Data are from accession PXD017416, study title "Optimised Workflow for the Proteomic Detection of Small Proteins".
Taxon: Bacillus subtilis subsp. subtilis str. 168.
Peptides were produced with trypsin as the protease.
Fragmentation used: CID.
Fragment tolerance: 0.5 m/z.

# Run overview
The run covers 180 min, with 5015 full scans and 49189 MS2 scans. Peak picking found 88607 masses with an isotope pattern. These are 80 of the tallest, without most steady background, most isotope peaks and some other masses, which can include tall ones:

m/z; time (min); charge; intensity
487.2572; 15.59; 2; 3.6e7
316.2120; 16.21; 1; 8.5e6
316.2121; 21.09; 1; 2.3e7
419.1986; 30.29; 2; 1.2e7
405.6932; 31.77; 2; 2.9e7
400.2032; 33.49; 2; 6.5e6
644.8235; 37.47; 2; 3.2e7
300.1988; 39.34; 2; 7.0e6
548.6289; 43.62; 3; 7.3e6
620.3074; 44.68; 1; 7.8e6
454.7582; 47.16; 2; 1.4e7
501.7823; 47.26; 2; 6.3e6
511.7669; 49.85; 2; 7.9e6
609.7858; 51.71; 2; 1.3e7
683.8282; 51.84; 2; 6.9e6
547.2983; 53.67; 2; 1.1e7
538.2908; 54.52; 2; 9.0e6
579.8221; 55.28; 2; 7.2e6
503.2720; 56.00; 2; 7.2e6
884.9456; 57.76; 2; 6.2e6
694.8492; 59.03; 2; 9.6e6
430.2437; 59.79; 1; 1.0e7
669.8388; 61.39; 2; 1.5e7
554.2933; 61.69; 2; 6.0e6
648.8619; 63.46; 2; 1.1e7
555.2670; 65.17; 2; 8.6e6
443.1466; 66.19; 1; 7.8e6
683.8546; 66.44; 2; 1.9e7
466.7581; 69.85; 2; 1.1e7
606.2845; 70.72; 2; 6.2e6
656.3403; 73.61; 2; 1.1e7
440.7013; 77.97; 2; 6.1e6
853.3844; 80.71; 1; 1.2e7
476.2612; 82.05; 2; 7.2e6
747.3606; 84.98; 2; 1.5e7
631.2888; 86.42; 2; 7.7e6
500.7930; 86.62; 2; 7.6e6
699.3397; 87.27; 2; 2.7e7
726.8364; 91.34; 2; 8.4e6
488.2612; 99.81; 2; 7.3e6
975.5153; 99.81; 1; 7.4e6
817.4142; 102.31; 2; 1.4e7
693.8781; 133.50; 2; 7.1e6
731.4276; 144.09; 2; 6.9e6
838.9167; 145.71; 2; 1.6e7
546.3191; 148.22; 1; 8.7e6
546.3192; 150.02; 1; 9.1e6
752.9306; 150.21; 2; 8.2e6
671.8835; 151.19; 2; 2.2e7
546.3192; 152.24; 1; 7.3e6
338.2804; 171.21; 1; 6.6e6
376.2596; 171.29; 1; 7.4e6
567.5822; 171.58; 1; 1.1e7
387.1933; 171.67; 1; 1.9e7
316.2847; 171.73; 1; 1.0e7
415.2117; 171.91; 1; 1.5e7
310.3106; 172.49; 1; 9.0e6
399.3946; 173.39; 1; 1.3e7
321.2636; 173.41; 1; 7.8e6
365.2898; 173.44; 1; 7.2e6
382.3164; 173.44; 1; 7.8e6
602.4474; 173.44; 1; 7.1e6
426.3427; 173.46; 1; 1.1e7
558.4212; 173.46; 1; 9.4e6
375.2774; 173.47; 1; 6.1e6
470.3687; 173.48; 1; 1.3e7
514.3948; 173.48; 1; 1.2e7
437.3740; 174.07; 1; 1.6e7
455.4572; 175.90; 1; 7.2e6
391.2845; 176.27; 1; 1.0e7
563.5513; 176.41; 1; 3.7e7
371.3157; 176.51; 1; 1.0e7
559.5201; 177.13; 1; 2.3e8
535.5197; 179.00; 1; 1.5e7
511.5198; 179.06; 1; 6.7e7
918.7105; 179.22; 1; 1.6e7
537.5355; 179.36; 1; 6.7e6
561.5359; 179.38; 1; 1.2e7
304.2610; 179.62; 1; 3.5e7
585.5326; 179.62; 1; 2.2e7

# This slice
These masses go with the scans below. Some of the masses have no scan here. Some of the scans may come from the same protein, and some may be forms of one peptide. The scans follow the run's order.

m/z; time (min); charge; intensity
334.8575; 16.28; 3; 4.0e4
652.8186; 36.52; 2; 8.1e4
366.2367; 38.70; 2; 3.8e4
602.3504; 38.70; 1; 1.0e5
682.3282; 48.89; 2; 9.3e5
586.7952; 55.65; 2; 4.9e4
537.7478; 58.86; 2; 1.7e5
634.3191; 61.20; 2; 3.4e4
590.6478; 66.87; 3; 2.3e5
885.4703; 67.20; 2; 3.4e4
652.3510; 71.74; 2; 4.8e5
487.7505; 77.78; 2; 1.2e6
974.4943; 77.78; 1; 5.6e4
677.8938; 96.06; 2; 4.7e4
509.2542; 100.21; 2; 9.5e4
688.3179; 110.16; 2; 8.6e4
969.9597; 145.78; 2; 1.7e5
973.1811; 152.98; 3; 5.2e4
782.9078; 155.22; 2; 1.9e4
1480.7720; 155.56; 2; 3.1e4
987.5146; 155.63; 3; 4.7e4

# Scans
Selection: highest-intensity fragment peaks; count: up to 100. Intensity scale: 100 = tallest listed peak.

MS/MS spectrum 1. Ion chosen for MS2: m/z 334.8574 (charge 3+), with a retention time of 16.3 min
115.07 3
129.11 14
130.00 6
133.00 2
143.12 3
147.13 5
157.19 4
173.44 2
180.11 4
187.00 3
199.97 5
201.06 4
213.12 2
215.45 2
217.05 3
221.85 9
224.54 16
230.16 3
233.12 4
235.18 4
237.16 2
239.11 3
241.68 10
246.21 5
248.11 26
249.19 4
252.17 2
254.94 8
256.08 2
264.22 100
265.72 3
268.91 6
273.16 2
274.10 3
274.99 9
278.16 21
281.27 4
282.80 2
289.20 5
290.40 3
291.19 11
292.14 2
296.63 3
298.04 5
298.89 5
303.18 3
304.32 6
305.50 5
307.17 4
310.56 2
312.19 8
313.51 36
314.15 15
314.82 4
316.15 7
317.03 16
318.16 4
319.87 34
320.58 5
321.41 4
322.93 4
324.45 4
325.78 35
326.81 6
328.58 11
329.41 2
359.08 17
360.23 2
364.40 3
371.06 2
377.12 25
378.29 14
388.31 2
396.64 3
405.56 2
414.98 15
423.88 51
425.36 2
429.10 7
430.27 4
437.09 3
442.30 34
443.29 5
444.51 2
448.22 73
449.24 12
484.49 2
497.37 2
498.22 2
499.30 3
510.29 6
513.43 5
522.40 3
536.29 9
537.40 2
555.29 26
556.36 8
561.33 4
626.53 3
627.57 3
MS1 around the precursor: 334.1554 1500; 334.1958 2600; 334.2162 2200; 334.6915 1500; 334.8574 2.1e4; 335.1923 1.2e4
Sequence: [Carbamidomethyl]-VREIAETK
Estimated probability: 75%
From: Large ribosomal subunit protein uL11 (rplK, Q06796), if the peptide is right
Identified fragments:
- 147.13: y1 +K
- 248.11: y2 +T
- 377.12: y3 +E
- 448.22: y4 +A
- 224.54: y4++
- 561.33: y5 +I
- 423.88: y7++ +RE
- 442.30: b3 +[Carbamidomethyl]-VRE
- 221.85: b3++
- 555.29: b4 +I
- 278.16: b4++
- 313.51: b5++ +A
- 359.08: y3-H2O
- 129.11: a1 or y1-H2O
- 360.23: y3-H2O M+1
- 443.29: b3 M+1
- 449.24: y4 M+1
- 556.36: b4 M+1

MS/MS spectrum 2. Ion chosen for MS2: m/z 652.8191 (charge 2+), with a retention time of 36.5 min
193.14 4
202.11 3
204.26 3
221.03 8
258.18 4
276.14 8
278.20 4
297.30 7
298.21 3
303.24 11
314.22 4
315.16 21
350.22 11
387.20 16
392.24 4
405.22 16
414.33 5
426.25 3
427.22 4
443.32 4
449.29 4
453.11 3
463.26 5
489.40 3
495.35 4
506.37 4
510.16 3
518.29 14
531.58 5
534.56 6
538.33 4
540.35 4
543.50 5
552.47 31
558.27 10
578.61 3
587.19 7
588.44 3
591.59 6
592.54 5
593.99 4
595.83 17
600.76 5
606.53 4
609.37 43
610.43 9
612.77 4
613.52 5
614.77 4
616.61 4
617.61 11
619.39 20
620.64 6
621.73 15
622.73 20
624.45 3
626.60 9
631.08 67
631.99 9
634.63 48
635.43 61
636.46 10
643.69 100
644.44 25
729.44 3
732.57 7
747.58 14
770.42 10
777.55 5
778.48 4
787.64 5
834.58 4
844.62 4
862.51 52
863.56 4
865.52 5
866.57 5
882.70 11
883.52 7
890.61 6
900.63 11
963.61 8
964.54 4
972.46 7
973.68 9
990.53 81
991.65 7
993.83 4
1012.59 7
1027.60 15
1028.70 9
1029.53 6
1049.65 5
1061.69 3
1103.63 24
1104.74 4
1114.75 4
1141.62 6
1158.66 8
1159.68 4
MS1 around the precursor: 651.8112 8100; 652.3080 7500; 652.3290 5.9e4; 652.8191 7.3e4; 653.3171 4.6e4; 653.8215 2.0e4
Sequence: NSLQDQTLEEK
Estimated probability: 99%
From: Replicative helicase loader DnaI (dnaI, P06567)
Identified fragments:
- 276.14: y2 +EK
- 405.22: y3 +E
- 518.29: y4 +L
- 619.39: y5 +T
- 747.58: y6 +Q
- 862.51: y7 +D
- 990.53: y8 +Q
- 1103.63: y9 +L
- 552.47: y9++
- 595.83: y10++ +S
- 202.11: b2 +NS
- 315.16: b3 +L
- 443.32: b4 +Q
- 558.27: b5 +D
- 900.63: b8 +QTL
- 1158.66: b10 +EE
- 258.18: y2-H2O
- 387.20: y3-H2O
- 729.44: y6-H2O
- 972.46: y8-H2O
- 297.30: b3-H2O
- 426.25: b4-NH3
- 540.35: b5-H2O
- 770.42: b7-NH3
- 1012.59: b9-NH3
- 1141.62: b10-NH3
- 643.69: parent-H2O++
- 863.56: y7 M+1
- 991.65: y8 M+1
- 1104.74: y9 M+1
- 1159.68: b10 M+1

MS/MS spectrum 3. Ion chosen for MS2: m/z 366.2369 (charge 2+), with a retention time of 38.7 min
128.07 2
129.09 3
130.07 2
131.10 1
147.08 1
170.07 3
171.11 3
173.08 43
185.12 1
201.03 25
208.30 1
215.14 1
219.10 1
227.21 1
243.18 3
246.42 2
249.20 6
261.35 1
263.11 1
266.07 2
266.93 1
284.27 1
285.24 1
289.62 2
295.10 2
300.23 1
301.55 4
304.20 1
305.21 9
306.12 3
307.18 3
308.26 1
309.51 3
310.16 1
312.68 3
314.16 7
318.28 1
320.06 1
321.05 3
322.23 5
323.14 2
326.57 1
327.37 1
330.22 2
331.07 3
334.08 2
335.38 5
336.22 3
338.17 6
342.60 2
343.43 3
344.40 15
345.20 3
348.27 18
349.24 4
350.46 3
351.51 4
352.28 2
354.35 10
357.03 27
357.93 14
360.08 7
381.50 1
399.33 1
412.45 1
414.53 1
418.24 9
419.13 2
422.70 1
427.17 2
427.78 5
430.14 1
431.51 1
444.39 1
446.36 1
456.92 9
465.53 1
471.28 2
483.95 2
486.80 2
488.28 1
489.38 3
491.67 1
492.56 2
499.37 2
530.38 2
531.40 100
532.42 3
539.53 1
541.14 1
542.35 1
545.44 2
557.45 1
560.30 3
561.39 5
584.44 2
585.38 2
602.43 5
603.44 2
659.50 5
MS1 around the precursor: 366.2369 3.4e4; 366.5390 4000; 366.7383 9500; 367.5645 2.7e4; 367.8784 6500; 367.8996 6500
Sequence: SIIIGTK
Estimated probability: 95%
From: RNA-binding protein YbxF (rulS, P46350)
Identified fragments:
- 305.21: y3 +GTK
- 418.24: y4 +I
- 531.40: y5 +I
- 201.03: b2 +SI
- 314.16: b3 +I
- 129.09: y1-H2O
- 173.08: a2
- 357.03: parent-H2O++
- 419.13: y4 M+1
- 532.42: y5 M+1

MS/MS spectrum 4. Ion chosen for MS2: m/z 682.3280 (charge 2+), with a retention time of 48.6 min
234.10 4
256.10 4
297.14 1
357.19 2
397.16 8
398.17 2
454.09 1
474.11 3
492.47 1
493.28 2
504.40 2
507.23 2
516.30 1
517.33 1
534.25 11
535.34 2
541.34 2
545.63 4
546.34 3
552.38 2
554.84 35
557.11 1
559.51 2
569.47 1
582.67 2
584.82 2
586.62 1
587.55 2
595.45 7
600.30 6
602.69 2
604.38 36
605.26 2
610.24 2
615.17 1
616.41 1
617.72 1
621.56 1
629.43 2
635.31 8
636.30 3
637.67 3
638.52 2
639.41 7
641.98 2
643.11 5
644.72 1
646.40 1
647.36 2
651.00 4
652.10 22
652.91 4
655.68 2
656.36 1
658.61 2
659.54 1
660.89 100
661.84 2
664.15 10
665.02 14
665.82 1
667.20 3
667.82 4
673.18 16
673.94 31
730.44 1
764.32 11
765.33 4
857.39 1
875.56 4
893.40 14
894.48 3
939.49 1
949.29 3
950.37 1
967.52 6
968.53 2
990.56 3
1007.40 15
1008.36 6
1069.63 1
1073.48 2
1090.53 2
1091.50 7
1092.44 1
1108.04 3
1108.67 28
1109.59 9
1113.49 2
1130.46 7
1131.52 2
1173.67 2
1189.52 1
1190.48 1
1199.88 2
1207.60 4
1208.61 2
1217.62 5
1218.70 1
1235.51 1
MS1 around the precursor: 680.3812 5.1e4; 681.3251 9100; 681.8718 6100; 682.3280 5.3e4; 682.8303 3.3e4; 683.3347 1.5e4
Sequence: [Carbamyl]-LVTNEETHYSK
Estimated probability: 85%
From: Ferredoxin--NADP reductase 2 (yumC, O05268)
Identified fragments:
- 234.10: y2 +SK
- 397.16: y3 +Y
- 534.25: y4 +H
- 635.31: y5 +T
- 764.32: y6 +E
- 893.40: y7 +E
- 1007.40: y8 +N
- 1108.67: y9 +T
- 554.84: y9++
- 1207.60: y10 +V
- 604.38: y10++
- 256.10: b2 +[Carbamyl]-LV
- 357.19: b3 +T
- 600.30: b5 +NE
- 967.52: b8 +ETH
- 1130.46: b9 +Y
- 1217.62: b10 +S
- 1091.50: y9-NH3
- 1113.49: b9-NH3
- 673.18: parent-H2O++
- 398.17: y3 M+1
- 535.34: y4 M+1
- 636.30: y5 M+1
- 765.33: y6 M+1
- 894.48: y7 M+1
- 968.53: b8 M+1
- 1008.36: y8 M+1
- 1092.44: y9-NH3 M+1
- 1109.59: y9 M+1
- 1131.52: b9 M+1
- 1208.61: y10 M+1
- 1218.70: b10 M+1

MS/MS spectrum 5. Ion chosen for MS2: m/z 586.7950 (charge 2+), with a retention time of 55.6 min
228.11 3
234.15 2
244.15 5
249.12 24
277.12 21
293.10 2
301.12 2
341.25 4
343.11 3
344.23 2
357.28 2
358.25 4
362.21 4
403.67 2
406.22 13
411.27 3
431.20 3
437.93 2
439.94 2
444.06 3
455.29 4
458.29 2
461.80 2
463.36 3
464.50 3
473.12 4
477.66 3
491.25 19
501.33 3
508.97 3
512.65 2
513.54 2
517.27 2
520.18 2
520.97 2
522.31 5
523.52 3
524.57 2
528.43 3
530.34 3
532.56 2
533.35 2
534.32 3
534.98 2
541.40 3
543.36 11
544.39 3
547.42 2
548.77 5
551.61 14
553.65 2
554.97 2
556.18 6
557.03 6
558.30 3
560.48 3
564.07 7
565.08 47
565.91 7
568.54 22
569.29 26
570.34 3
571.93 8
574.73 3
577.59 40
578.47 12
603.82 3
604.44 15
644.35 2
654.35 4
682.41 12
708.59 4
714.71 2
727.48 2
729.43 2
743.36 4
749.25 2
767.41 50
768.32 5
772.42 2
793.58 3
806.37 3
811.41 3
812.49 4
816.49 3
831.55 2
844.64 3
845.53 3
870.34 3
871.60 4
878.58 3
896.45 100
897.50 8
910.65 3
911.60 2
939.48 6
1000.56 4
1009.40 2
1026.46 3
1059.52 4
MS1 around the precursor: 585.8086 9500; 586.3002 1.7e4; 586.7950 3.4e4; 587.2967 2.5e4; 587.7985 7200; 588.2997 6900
Sequence: LYEYIEQSK
Estimated probability: 99%
From: Replicative helicase loader DnaI (dnaI, P06567)
Identified fragments:
- 234.15: y2 +SK
- 362.21: y3 +Q
- 491.25: y4 +E
- 604.44: y5 +I
- 767.41: y6 +Y
- 896.45: y7 +E
- 1059.52: y8 +Y
- 277.12: b2 +LY
- 406.22: b3 +E
- 569.29: b4 +Y
- 682.41: b5 +I
- 811.41: b6 +E
- 939.48: b7 +Q
- 1026.46: b8 +S
- 249.12: a2
- 577.59: parent-H2O++
- 570.34: b4 M+1
- 768.32: y6 M+1
- 897.50: y7 M+1

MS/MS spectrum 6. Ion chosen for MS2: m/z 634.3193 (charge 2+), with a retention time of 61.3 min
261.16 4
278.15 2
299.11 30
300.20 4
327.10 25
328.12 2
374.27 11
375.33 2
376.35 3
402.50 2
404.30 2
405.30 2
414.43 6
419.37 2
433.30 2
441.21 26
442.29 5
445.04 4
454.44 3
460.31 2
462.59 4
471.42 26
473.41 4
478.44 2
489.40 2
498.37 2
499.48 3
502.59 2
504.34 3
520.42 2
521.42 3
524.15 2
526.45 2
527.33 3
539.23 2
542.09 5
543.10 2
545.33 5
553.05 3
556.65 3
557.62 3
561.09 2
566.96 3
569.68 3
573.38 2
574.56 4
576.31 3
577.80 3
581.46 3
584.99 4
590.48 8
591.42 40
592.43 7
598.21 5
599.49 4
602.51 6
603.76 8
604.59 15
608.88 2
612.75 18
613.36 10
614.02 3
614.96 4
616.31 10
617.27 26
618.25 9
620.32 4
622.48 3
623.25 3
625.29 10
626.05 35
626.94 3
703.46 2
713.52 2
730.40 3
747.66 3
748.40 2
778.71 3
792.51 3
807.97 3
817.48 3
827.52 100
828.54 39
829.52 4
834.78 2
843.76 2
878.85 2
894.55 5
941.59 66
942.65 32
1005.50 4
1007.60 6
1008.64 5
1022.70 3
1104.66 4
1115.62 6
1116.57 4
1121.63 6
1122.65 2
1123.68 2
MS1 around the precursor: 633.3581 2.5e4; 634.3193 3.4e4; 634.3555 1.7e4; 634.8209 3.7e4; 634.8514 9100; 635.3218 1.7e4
Sequence: YYNPQEVIGGK
Estimated probability: 99%
From: Xylose isomerase (xylA, P0CI80)
Identified fragments:
- 261.16: y3 +GGK
- 374.27: y4 +I
- 473.41: y5 +V
- 602.51: y6 +E
- 730.40: y7 +Q
- 827.52: y8 +P
- 941.59: y9 +N
- 471.42: y9++
- 327.10: b2 +YY
- 441.21: b3 +N
- 894.55: b7
- 1007.60: b8 +I
- 1121.63: b10 +GG
- 299.11: a2
- 625.29: parent-H2O++
- 375.33: y4 M+1
- 442.29: b3 M+1
- 828.54: y8 M+1
- 942.65: y9 M+1
- 1122.65: b10 M+1

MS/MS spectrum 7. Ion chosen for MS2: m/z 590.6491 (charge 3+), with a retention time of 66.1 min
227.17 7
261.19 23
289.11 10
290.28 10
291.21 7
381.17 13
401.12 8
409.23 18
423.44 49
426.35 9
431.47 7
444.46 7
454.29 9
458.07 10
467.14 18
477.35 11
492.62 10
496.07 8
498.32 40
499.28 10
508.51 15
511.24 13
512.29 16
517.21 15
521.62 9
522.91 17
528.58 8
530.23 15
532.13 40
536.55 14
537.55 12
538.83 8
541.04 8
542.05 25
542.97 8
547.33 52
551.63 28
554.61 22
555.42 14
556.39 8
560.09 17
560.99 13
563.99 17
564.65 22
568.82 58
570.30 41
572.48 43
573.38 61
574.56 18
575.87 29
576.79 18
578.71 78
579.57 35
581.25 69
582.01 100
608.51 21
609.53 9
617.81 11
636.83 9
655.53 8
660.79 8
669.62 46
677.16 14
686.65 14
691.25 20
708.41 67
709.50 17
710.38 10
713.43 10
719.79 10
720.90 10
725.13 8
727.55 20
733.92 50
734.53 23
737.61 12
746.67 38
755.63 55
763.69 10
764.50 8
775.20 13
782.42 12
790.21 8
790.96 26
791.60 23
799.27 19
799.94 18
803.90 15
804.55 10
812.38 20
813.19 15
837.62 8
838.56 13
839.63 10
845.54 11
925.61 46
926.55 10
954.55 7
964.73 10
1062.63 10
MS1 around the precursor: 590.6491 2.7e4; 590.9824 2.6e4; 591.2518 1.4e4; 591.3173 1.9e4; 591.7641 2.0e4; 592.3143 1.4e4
Sequence: [Carbamyl]-ARVQPLHSTSLFENK
Estimated probability: 75%
From: Ferredoxin--NADP reductase 2 (yumC, O05268), if the peptide is right
Identified fragments:
- 261.19: y2 +NK
- 737.61: y6
- 838.56: y7 +T
- 925.61: y8 +S
- 1062.63: y9 +H
- 532.13: y9++
- 636.83: y11++ +PL
- 498.32: b4
- 708.41: b6 +PL
- 845.54: b7 +H
- 423.44: b7++
- 755.63: b13++
- 812.38: b14++ +N
- 746.67: b13-H2O++
- 499.28: b4 M+1
- 709.50: b6 M+1
- 926.55: y8 M+1

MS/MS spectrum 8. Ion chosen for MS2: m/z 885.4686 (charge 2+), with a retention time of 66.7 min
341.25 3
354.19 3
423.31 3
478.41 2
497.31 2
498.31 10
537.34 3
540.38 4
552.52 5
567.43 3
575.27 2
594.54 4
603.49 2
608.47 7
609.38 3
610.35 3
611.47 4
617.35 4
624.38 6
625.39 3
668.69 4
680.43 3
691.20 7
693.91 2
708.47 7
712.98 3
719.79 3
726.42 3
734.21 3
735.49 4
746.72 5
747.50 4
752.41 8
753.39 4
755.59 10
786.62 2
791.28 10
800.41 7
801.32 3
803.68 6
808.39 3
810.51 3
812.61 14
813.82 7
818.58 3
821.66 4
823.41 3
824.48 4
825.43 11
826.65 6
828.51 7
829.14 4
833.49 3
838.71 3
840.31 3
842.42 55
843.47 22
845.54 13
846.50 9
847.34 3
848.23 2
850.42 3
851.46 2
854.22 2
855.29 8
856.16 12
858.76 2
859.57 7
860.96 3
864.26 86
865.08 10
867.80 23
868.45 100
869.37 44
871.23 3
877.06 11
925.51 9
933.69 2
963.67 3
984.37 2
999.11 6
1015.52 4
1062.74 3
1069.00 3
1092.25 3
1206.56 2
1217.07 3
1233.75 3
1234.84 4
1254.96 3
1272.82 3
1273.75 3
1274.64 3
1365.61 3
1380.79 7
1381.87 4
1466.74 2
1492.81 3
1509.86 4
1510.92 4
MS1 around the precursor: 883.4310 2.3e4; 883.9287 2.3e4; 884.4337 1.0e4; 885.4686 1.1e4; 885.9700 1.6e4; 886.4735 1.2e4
Sequence: [Carbamyl]-ARVQPLHSTSLFENK
Estimated probability: 50%
From: Ferredoxin--NADP reductase 2 (yumC, O05268), if the peptide is right
Identified fragments:
- 537.34: y4
- 925.51: y8
- 498.31: b4
- 708.47: b6 +PL
- 845.54: b7 +H
- 1233.75: b11
- 1380.79: b12 +F
- 1509.86: b13 +E
- 755.59: b13++
- 812.61: b14++ +N
- 1015.52: b9-H2O
- 1492.81: b13-NH3
- 567.43: a5
- 680.43: a6
- 846.50: b7 M+1
- 1381.87: b12 M+1
- 1510.92: b13 M+1

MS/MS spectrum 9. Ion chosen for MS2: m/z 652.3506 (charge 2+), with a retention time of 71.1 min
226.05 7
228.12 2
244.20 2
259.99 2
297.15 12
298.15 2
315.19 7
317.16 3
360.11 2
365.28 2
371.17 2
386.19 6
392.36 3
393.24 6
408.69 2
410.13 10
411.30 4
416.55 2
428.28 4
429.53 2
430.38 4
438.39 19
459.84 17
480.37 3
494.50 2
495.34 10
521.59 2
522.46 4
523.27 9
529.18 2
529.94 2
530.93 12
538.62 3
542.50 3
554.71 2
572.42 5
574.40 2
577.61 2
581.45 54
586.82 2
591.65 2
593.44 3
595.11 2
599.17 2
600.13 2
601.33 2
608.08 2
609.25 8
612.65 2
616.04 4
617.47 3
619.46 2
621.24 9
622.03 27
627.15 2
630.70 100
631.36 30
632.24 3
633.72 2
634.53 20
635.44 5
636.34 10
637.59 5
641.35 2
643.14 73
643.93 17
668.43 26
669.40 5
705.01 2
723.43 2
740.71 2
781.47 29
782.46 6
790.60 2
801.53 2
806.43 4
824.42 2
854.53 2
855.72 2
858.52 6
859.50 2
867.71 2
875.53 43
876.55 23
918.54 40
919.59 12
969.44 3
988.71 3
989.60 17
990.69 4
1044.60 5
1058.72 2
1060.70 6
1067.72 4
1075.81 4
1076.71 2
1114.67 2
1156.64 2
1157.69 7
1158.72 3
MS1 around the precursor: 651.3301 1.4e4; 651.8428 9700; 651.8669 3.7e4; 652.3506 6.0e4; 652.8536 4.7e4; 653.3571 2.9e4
Sequence: [Carbamyl]-VTAAHISTYGIK
Estimated probability: 70%
From: UDP-N-acetylmuramoyl-L-alanyl-D-glutamate--2,6-diaminopimelate ligase (murE, Q03523), if the peptide is right
Identified fragments:
- 317.16: y3 +GIK
- 480.37: y4 +Y
- 668.43: y6 +ST
- 781.47: y7 +I
- 918.54: y8 +H
- 459.84: y8++
- 989.60: y9 +A
- 1060.70: y10 +A
- 530.93: y10++
- 315.19: b3 +[Carbamyl]-VTA
- 386.19: b4 +A
- 523.27: b5 +H
- 636.34: b6 +I
- 723.43: b7 +S
- 824.42: b8 +T
- 1044.60: b10 +YG
- 1157.69: b11 +I
- 226.05: b2-H2O
- 297.15: b3-H2O
- 806.43: b8-H2O
- 969.44: b9-H2O
- 495.34: a5 or y9++
- 581.45: y5 or y11++
- 643.14: parent-H2O++
- 669.40: y6 M+1
- 782.46: y7 M+1
- 919.59: y8 M+1
- 990.69: y9 M+1
- 1158.72: b11 M+1

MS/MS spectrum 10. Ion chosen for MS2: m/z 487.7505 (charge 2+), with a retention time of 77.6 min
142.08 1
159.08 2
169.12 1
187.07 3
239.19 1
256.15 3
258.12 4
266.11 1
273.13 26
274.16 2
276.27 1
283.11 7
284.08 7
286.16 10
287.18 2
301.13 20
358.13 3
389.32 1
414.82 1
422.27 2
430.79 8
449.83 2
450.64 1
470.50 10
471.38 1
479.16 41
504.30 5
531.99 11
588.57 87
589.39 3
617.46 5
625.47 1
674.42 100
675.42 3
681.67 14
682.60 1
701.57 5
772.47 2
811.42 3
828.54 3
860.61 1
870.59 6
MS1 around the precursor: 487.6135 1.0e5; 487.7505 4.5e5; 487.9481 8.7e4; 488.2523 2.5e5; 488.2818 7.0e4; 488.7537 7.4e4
Sequence: NWGLDIEK
Estimated probability: 99%
From: Ferredoxin--NADP reductase 2 (yumC, O05268)
Identified fragments:
- 389.32: y3 +IEK
- 504.30: y4 +D
- 617.46: y5 +L
- 674.42: y6 +G
- 430.79: y7++ +W
- 301.13: b2 +NW
- 358.13: b3 +G
- 828.54: b7
- 258.12: y2-H2O
- 283.11: b2-H2O
- 811.42: b7-NH3
- 273.13: a2
- 479.16: parent-H2O++
- 159.08: Imm-W
- 675.42: y6 M+1

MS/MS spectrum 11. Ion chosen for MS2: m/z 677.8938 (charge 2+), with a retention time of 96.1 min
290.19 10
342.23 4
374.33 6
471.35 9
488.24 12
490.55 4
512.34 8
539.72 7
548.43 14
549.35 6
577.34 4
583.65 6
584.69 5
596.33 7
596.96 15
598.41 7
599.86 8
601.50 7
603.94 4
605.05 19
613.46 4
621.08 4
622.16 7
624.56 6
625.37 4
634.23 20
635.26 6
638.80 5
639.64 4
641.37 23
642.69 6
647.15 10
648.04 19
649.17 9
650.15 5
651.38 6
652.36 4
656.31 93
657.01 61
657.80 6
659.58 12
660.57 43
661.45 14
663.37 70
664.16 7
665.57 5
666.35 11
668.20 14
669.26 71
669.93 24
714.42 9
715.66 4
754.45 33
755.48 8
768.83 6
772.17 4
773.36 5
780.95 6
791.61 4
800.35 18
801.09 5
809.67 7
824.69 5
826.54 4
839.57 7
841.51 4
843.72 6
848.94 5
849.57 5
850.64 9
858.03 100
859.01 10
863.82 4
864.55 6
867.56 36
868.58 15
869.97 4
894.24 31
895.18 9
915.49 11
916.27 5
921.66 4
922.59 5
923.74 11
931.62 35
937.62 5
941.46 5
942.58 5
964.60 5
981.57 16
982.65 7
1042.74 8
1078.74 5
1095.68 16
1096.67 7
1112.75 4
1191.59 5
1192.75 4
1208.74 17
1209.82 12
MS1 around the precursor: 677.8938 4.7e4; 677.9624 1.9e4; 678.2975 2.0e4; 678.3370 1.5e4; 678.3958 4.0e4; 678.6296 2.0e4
Sequence: [Carbamyl]-IRAQELINNLK
Estimated probability: 65%
From: Ferredoxin--NADP reductase 2 (yumC, O05268), if the peptide is right
Identified fragments:
- 374.33: y3 +NLK
- 488.24: y4 +N
- 601.50: y5 +I
- 714.42: y6 +L
- 1042.74: y9 +AQE
- 512.34: b4
- 641.37: b5 +E
- 754.45: b6 +L
- 867.56: b7 +I
- 981.57: b8 +N
- 1095.68: b9 +N
- 548.43: b9++
- 1208.74: b10 +L
- 605.05: b10++
- 471.35: y4-NH3
- 826.54: y7-NH3
- 849.57: b7-H2O
- 964.60: b8-NH3
- 1191.59: b10-NH3
- 839.57: a7
- 669.26: parent-H2O++
- 755.48: b6 M+1
- 868.58: b7 M+1
- 982.65: b8 M+1
- 1096.67: b9 M+1
- 1192.75: b10-NH3 M+1
- 1209.82: b10 M+1

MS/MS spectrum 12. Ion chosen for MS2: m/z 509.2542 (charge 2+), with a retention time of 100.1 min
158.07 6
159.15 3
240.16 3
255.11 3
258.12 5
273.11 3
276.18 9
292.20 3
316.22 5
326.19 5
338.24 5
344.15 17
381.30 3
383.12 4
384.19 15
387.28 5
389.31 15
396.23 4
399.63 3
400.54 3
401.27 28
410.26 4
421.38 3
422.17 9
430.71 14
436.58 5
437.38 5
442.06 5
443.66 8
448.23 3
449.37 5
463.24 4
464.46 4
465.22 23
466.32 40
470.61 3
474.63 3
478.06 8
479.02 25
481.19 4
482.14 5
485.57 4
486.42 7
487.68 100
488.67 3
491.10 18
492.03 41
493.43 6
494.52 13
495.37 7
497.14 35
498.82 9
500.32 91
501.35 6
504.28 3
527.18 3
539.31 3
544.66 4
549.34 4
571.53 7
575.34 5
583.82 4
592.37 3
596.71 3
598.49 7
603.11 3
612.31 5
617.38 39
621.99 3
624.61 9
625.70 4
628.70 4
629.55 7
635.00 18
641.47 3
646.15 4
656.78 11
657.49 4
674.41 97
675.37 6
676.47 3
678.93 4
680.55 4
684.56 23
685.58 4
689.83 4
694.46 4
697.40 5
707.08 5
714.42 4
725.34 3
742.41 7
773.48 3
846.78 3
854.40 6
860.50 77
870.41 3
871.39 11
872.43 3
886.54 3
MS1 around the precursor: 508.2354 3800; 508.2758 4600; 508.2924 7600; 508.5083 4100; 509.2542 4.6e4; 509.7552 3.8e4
Compared with scan 10, the neutral mass is about 43.01 Da heavier. The peaks in common include scan 10's y3, y4, y5, y6 and y7++. Shifted by that mass: scan 10's b2 to 344.15, b3 to 401.27, b7 to 871.39.
Sequence: [Carbamyl]-NWGLDIEK
Estimated probability: 70%
From: Ferredoxin--NADP reductase 2 (yumC, O05268), if the peptide is right
Identified fragments:
- 276.18: y2 +EK
- 389.31: y3 +I
- 504.28: y4 +D
- 617.38: y5 +L
- 674.41: y6 +G
- 860.50: y7 +W
- 430.71: y7++
- 158.07: b1 +[Carbamyl]-N
- 344.15: b2 +W
- 401.27: b3 +G
- 742.41: b6 +LDI
- 871.39: b7 +E
- 326.19: b2-H2O
- 383.12: b3-H2O
- 384.19: b3-NH3
- 612.31: b5-NH3
- 725.34: b6-NH3
- 854.40: b7-NH3
- 316.22: a2
- 500.32: parent-H2O++
- 675.37: y6 M+1
- 872.43: b7 M+1

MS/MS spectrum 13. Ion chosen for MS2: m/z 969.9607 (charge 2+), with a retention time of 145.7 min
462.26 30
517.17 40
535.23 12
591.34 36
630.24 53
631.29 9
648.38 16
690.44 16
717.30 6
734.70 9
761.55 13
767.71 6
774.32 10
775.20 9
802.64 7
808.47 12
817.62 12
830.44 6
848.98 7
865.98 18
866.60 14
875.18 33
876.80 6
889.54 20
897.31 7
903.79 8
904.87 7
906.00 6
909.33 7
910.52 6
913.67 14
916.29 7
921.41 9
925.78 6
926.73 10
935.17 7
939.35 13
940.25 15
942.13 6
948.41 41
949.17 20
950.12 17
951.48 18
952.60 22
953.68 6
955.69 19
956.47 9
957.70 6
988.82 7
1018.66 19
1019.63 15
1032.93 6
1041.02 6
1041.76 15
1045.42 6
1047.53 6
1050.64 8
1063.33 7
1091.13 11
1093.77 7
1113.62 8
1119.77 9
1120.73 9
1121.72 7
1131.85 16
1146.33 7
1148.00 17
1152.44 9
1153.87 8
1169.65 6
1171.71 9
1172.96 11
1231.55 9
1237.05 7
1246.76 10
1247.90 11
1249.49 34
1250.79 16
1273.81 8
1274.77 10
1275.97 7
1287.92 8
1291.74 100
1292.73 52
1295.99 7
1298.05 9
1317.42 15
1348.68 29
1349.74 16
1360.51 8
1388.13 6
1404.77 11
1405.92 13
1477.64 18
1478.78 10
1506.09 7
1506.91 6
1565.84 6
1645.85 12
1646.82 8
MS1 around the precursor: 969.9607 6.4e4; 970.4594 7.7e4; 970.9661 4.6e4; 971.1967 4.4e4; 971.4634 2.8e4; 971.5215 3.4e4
Sequence: [Carbamyl]-FDQTIC[Carbamidomethyl]LEQAVESVEK
Estimated probability: 85%
From: Ferredoxin--NADP reductase 2 (yumC, O05268)
Identified fragments:
- 462.26: y4
- 591.34: y5 +E
- 690.44: y6 +V
- 761.55: y7 +A
- 889.54: y8 +Q
- 1018.66: y9 +E
- 1131.85: y10 +L
- 1291.74: y11 +C[Carbamidomethyl]
- 1404.77: y12 +I
- 817.62: y14++ +QT
- 875.18: y15++ +D
- 535.23: b4
- 648.38: b5 +I
- 808.47: b6 +C[Carbamidomethyl]
- 921.41: b7 +L
- 1050.64: b8 +E
- 1249.49: b10 +QA
- 1348.68: b11 +V
- 1477.64: b12 +E
- 1113.62: y10-H2O
- 517.17: b4-H2O
- 630.24: b5-H2O
- 1231.55: b10-H2O
- 1645.85: b14-H2O
- 1019.63: y9 M+1
- 1292.73: y11 M+1
- 1349.74: b11 M+1
- 1478.78: b12 M+1

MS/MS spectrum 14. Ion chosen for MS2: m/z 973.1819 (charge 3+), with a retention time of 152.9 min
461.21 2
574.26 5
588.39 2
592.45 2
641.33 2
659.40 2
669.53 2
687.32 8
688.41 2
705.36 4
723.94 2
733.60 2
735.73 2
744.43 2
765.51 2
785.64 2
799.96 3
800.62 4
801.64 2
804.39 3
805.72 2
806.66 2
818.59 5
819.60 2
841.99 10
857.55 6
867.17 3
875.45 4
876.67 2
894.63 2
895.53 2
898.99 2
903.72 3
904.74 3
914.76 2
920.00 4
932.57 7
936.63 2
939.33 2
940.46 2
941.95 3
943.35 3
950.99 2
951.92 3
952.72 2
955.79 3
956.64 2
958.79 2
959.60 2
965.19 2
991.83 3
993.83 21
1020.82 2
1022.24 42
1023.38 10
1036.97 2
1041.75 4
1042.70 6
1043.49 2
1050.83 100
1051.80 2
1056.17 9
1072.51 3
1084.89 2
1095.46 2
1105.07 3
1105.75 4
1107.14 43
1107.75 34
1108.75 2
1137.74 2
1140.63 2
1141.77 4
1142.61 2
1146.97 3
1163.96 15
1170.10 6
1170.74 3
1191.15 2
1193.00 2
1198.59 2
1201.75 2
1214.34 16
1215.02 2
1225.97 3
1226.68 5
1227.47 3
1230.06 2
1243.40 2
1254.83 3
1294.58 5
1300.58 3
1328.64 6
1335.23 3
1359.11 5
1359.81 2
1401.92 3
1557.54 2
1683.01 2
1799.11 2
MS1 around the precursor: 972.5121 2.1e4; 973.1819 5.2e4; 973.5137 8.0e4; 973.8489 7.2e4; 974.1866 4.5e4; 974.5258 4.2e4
Sequence: VYDITIIGGGPVGLFTAFYGGMRQASVK
Estimated probability: 90%
From: Ferredoxin--NADP reductase 2 (yumC, O05268)
Identified fragments:
- 867.17: y16++
- 993.83: y19++ +GPV
- 1022.24: y20++ +G
- 1050.83: y21++ +G
- 1107.14: y22++ +I
- 1163.96: y23++ +I
- 1214.34: y24++ +T
- 705.36: b6
- 818.59: b7 +I
- 875.45: b8 +G
- 932.57: b9 +G
- 1226.68: y11-NH3
- 574.26: b5-H2O
- 687.32: b6-H2O
- 857.55: b8-H2O

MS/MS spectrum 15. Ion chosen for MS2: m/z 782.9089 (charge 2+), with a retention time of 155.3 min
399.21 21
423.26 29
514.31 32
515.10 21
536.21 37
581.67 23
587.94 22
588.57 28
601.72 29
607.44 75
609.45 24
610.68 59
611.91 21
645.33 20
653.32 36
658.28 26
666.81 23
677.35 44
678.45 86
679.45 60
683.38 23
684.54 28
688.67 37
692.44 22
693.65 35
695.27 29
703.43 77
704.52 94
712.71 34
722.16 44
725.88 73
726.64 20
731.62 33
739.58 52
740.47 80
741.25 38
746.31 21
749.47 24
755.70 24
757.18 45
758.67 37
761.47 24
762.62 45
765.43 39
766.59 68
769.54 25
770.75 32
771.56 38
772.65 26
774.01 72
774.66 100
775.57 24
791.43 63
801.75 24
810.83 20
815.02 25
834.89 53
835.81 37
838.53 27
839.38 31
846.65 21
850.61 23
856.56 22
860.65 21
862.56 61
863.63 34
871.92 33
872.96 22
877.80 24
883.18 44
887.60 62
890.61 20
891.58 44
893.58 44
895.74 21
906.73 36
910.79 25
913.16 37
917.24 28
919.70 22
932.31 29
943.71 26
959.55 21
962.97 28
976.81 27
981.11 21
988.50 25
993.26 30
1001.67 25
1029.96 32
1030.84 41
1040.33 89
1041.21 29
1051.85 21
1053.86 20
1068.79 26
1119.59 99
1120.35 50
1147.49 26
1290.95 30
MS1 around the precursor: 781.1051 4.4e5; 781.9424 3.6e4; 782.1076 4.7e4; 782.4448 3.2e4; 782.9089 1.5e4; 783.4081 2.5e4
Sequence: [Carbamyl]-TFMLAAIANELAEK
Estimated probability: 90%
From: Replicative helicase loader DnaI (dnaI, P06567)
Identified fragments:
- 703.43: y6
- 887.60: y8 +IA
- 423.26: b3 +[Carbamyl]-TFM
- 536.21: b4 +L
- 607.44: b5 +A
- 678.45: b6 +A
- 791.43: b7 +I
- 862.56: b8 +A
- 959.55: b9-NH3
- 774.01: parent-H2O++
- 863.63: b8 M+1

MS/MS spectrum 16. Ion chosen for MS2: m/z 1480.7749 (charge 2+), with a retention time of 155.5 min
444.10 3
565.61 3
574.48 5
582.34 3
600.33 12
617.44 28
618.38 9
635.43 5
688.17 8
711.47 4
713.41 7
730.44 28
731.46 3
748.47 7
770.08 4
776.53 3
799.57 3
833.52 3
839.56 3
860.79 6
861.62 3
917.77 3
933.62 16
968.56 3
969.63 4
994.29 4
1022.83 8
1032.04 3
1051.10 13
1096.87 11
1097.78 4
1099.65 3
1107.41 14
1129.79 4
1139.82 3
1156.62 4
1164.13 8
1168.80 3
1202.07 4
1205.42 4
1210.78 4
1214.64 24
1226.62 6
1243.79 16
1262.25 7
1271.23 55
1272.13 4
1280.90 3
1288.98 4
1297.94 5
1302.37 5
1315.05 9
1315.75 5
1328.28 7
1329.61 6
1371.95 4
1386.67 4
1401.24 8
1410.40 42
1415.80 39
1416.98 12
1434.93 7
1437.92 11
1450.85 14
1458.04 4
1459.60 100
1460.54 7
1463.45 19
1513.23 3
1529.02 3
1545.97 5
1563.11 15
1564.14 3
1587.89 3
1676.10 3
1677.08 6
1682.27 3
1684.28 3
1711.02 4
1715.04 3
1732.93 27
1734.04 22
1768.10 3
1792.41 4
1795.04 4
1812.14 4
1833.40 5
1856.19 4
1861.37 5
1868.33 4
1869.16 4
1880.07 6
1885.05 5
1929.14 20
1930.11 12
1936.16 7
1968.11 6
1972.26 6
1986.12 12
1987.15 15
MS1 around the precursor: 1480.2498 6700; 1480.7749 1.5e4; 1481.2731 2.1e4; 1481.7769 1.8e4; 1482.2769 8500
Against scan 14, this peptide measures about 43.01 Da heavier. Recurring here: that scan's y22++. Moved by the same mass: scan 14's b6 to 748.47, b7 to 861.62.
Sequence: [Carbamyl]-VYDITIIGGGPVGLFTAFYGGMRQASVK
Estimated probability: 85%
From: Ferredoxin--NADP reductase 2 (yumC, O05268)
Identified fragments:
- 933.62: y9
- 1096.87: y10 +Y
- 1243.79: y11 +F
- 1415.80: y13 +TA
- 1676.10: y15 +LF
- 1732.93: y16 +G
- 1929.14: y18 +PV
- 1986.12: y19 +G
- 1107.41: y22++ +IGG
- 1328.28: y26++
- 635.43: b5
- 748.47: b6 +I
- 861.62: b7 +I
- 1129.79: b11
- 1545.97: b15
- 1315.05: b25++
- 1715.04: y16-H2O
- 1968.11: y19-H2O
- 617.44: b5-H2O
- 730.44: b6-H2O
- 1210.78: b12-H2O
- 833.52: a7
- 618.38: b5-H2O M+1
- 1097.78: y10 M+1
- 1416.98: y13 M+1
- 1734.04: y16 M+1
- 1930.11: y18 M+1
- 1987.15: y19 M+1

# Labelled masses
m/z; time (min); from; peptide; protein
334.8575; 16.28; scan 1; [Carbamidomethyl]-VREIAETK (uncertain); rplK, if the peptide is right
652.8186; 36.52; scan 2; NSLQDQTLEEK; dnaI
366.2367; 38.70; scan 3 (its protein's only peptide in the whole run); SIIIGTK; rulS (rests on one peptide)
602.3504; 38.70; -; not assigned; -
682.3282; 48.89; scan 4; [Carbamyl]-LVTNEETHYSK; yumC
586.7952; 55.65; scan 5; LYEYIEQSK; dnaI
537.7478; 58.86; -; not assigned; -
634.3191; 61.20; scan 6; YYNPQEVIGGK; xylA
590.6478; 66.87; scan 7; [Carbamyl]-ARVQPLHSTSLFENK (uncertain); yumC, if the peptide is right
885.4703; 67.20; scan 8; [Carbamyl]-ARVQPLHSTSLFENK (only a guess); yumC, if the peptide is right
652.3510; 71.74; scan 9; [Carbamyl]-VTAAHISTYGIK (uncertain); murE, if the peptide is right
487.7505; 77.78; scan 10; NWGLDIEK; yumC
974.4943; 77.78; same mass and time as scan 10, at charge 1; NWGLDIEK; yumC
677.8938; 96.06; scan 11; [Carbamyl]-IRAQELINNLK (uncertain); yumC, if the peptide is right
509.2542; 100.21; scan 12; [Carbamyl]-NWGLDIEK (uncertain); yumC, if the peptide is right
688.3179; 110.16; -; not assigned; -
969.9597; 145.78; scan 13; [Carbamyl]-FDQTIC[Carbamidomethyl]LEQAVESVEK; yumC
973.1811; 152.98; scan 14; VYDITIIGGGPVGLFTAFYGGMRQASVK; yumC
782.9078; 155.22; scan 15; [Carbamyl]-TFMLAAIANELAEK; dnaI
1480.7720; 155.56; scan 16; [Carbamyl]-VYDITIIGGGPVGLFTAFYGGMRQASVK; yumC
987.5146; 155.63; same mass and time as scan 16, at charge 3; [Carbamyl]-VYDITIIGGGPVGLFTAFYGGMRQASVK; yumC

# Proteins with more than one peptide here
- Scans 2, 5 and 15: 3 peptides of Replicative helicase loader DnaI (dnaI, P06567). These scans cover residues 57-65, 175-188 and 206-216 of its 311 residues.
- Scans 4, 10, 13, 14 and 16: 4 peptides of Ferredoxin--NADP reductase 2 (yumC, O05268). These scans cover residues 7-34, 80-95, 103-113 and 257-264 of its 332 residues. Scans 7, 8, 11 and 12 may belong here too.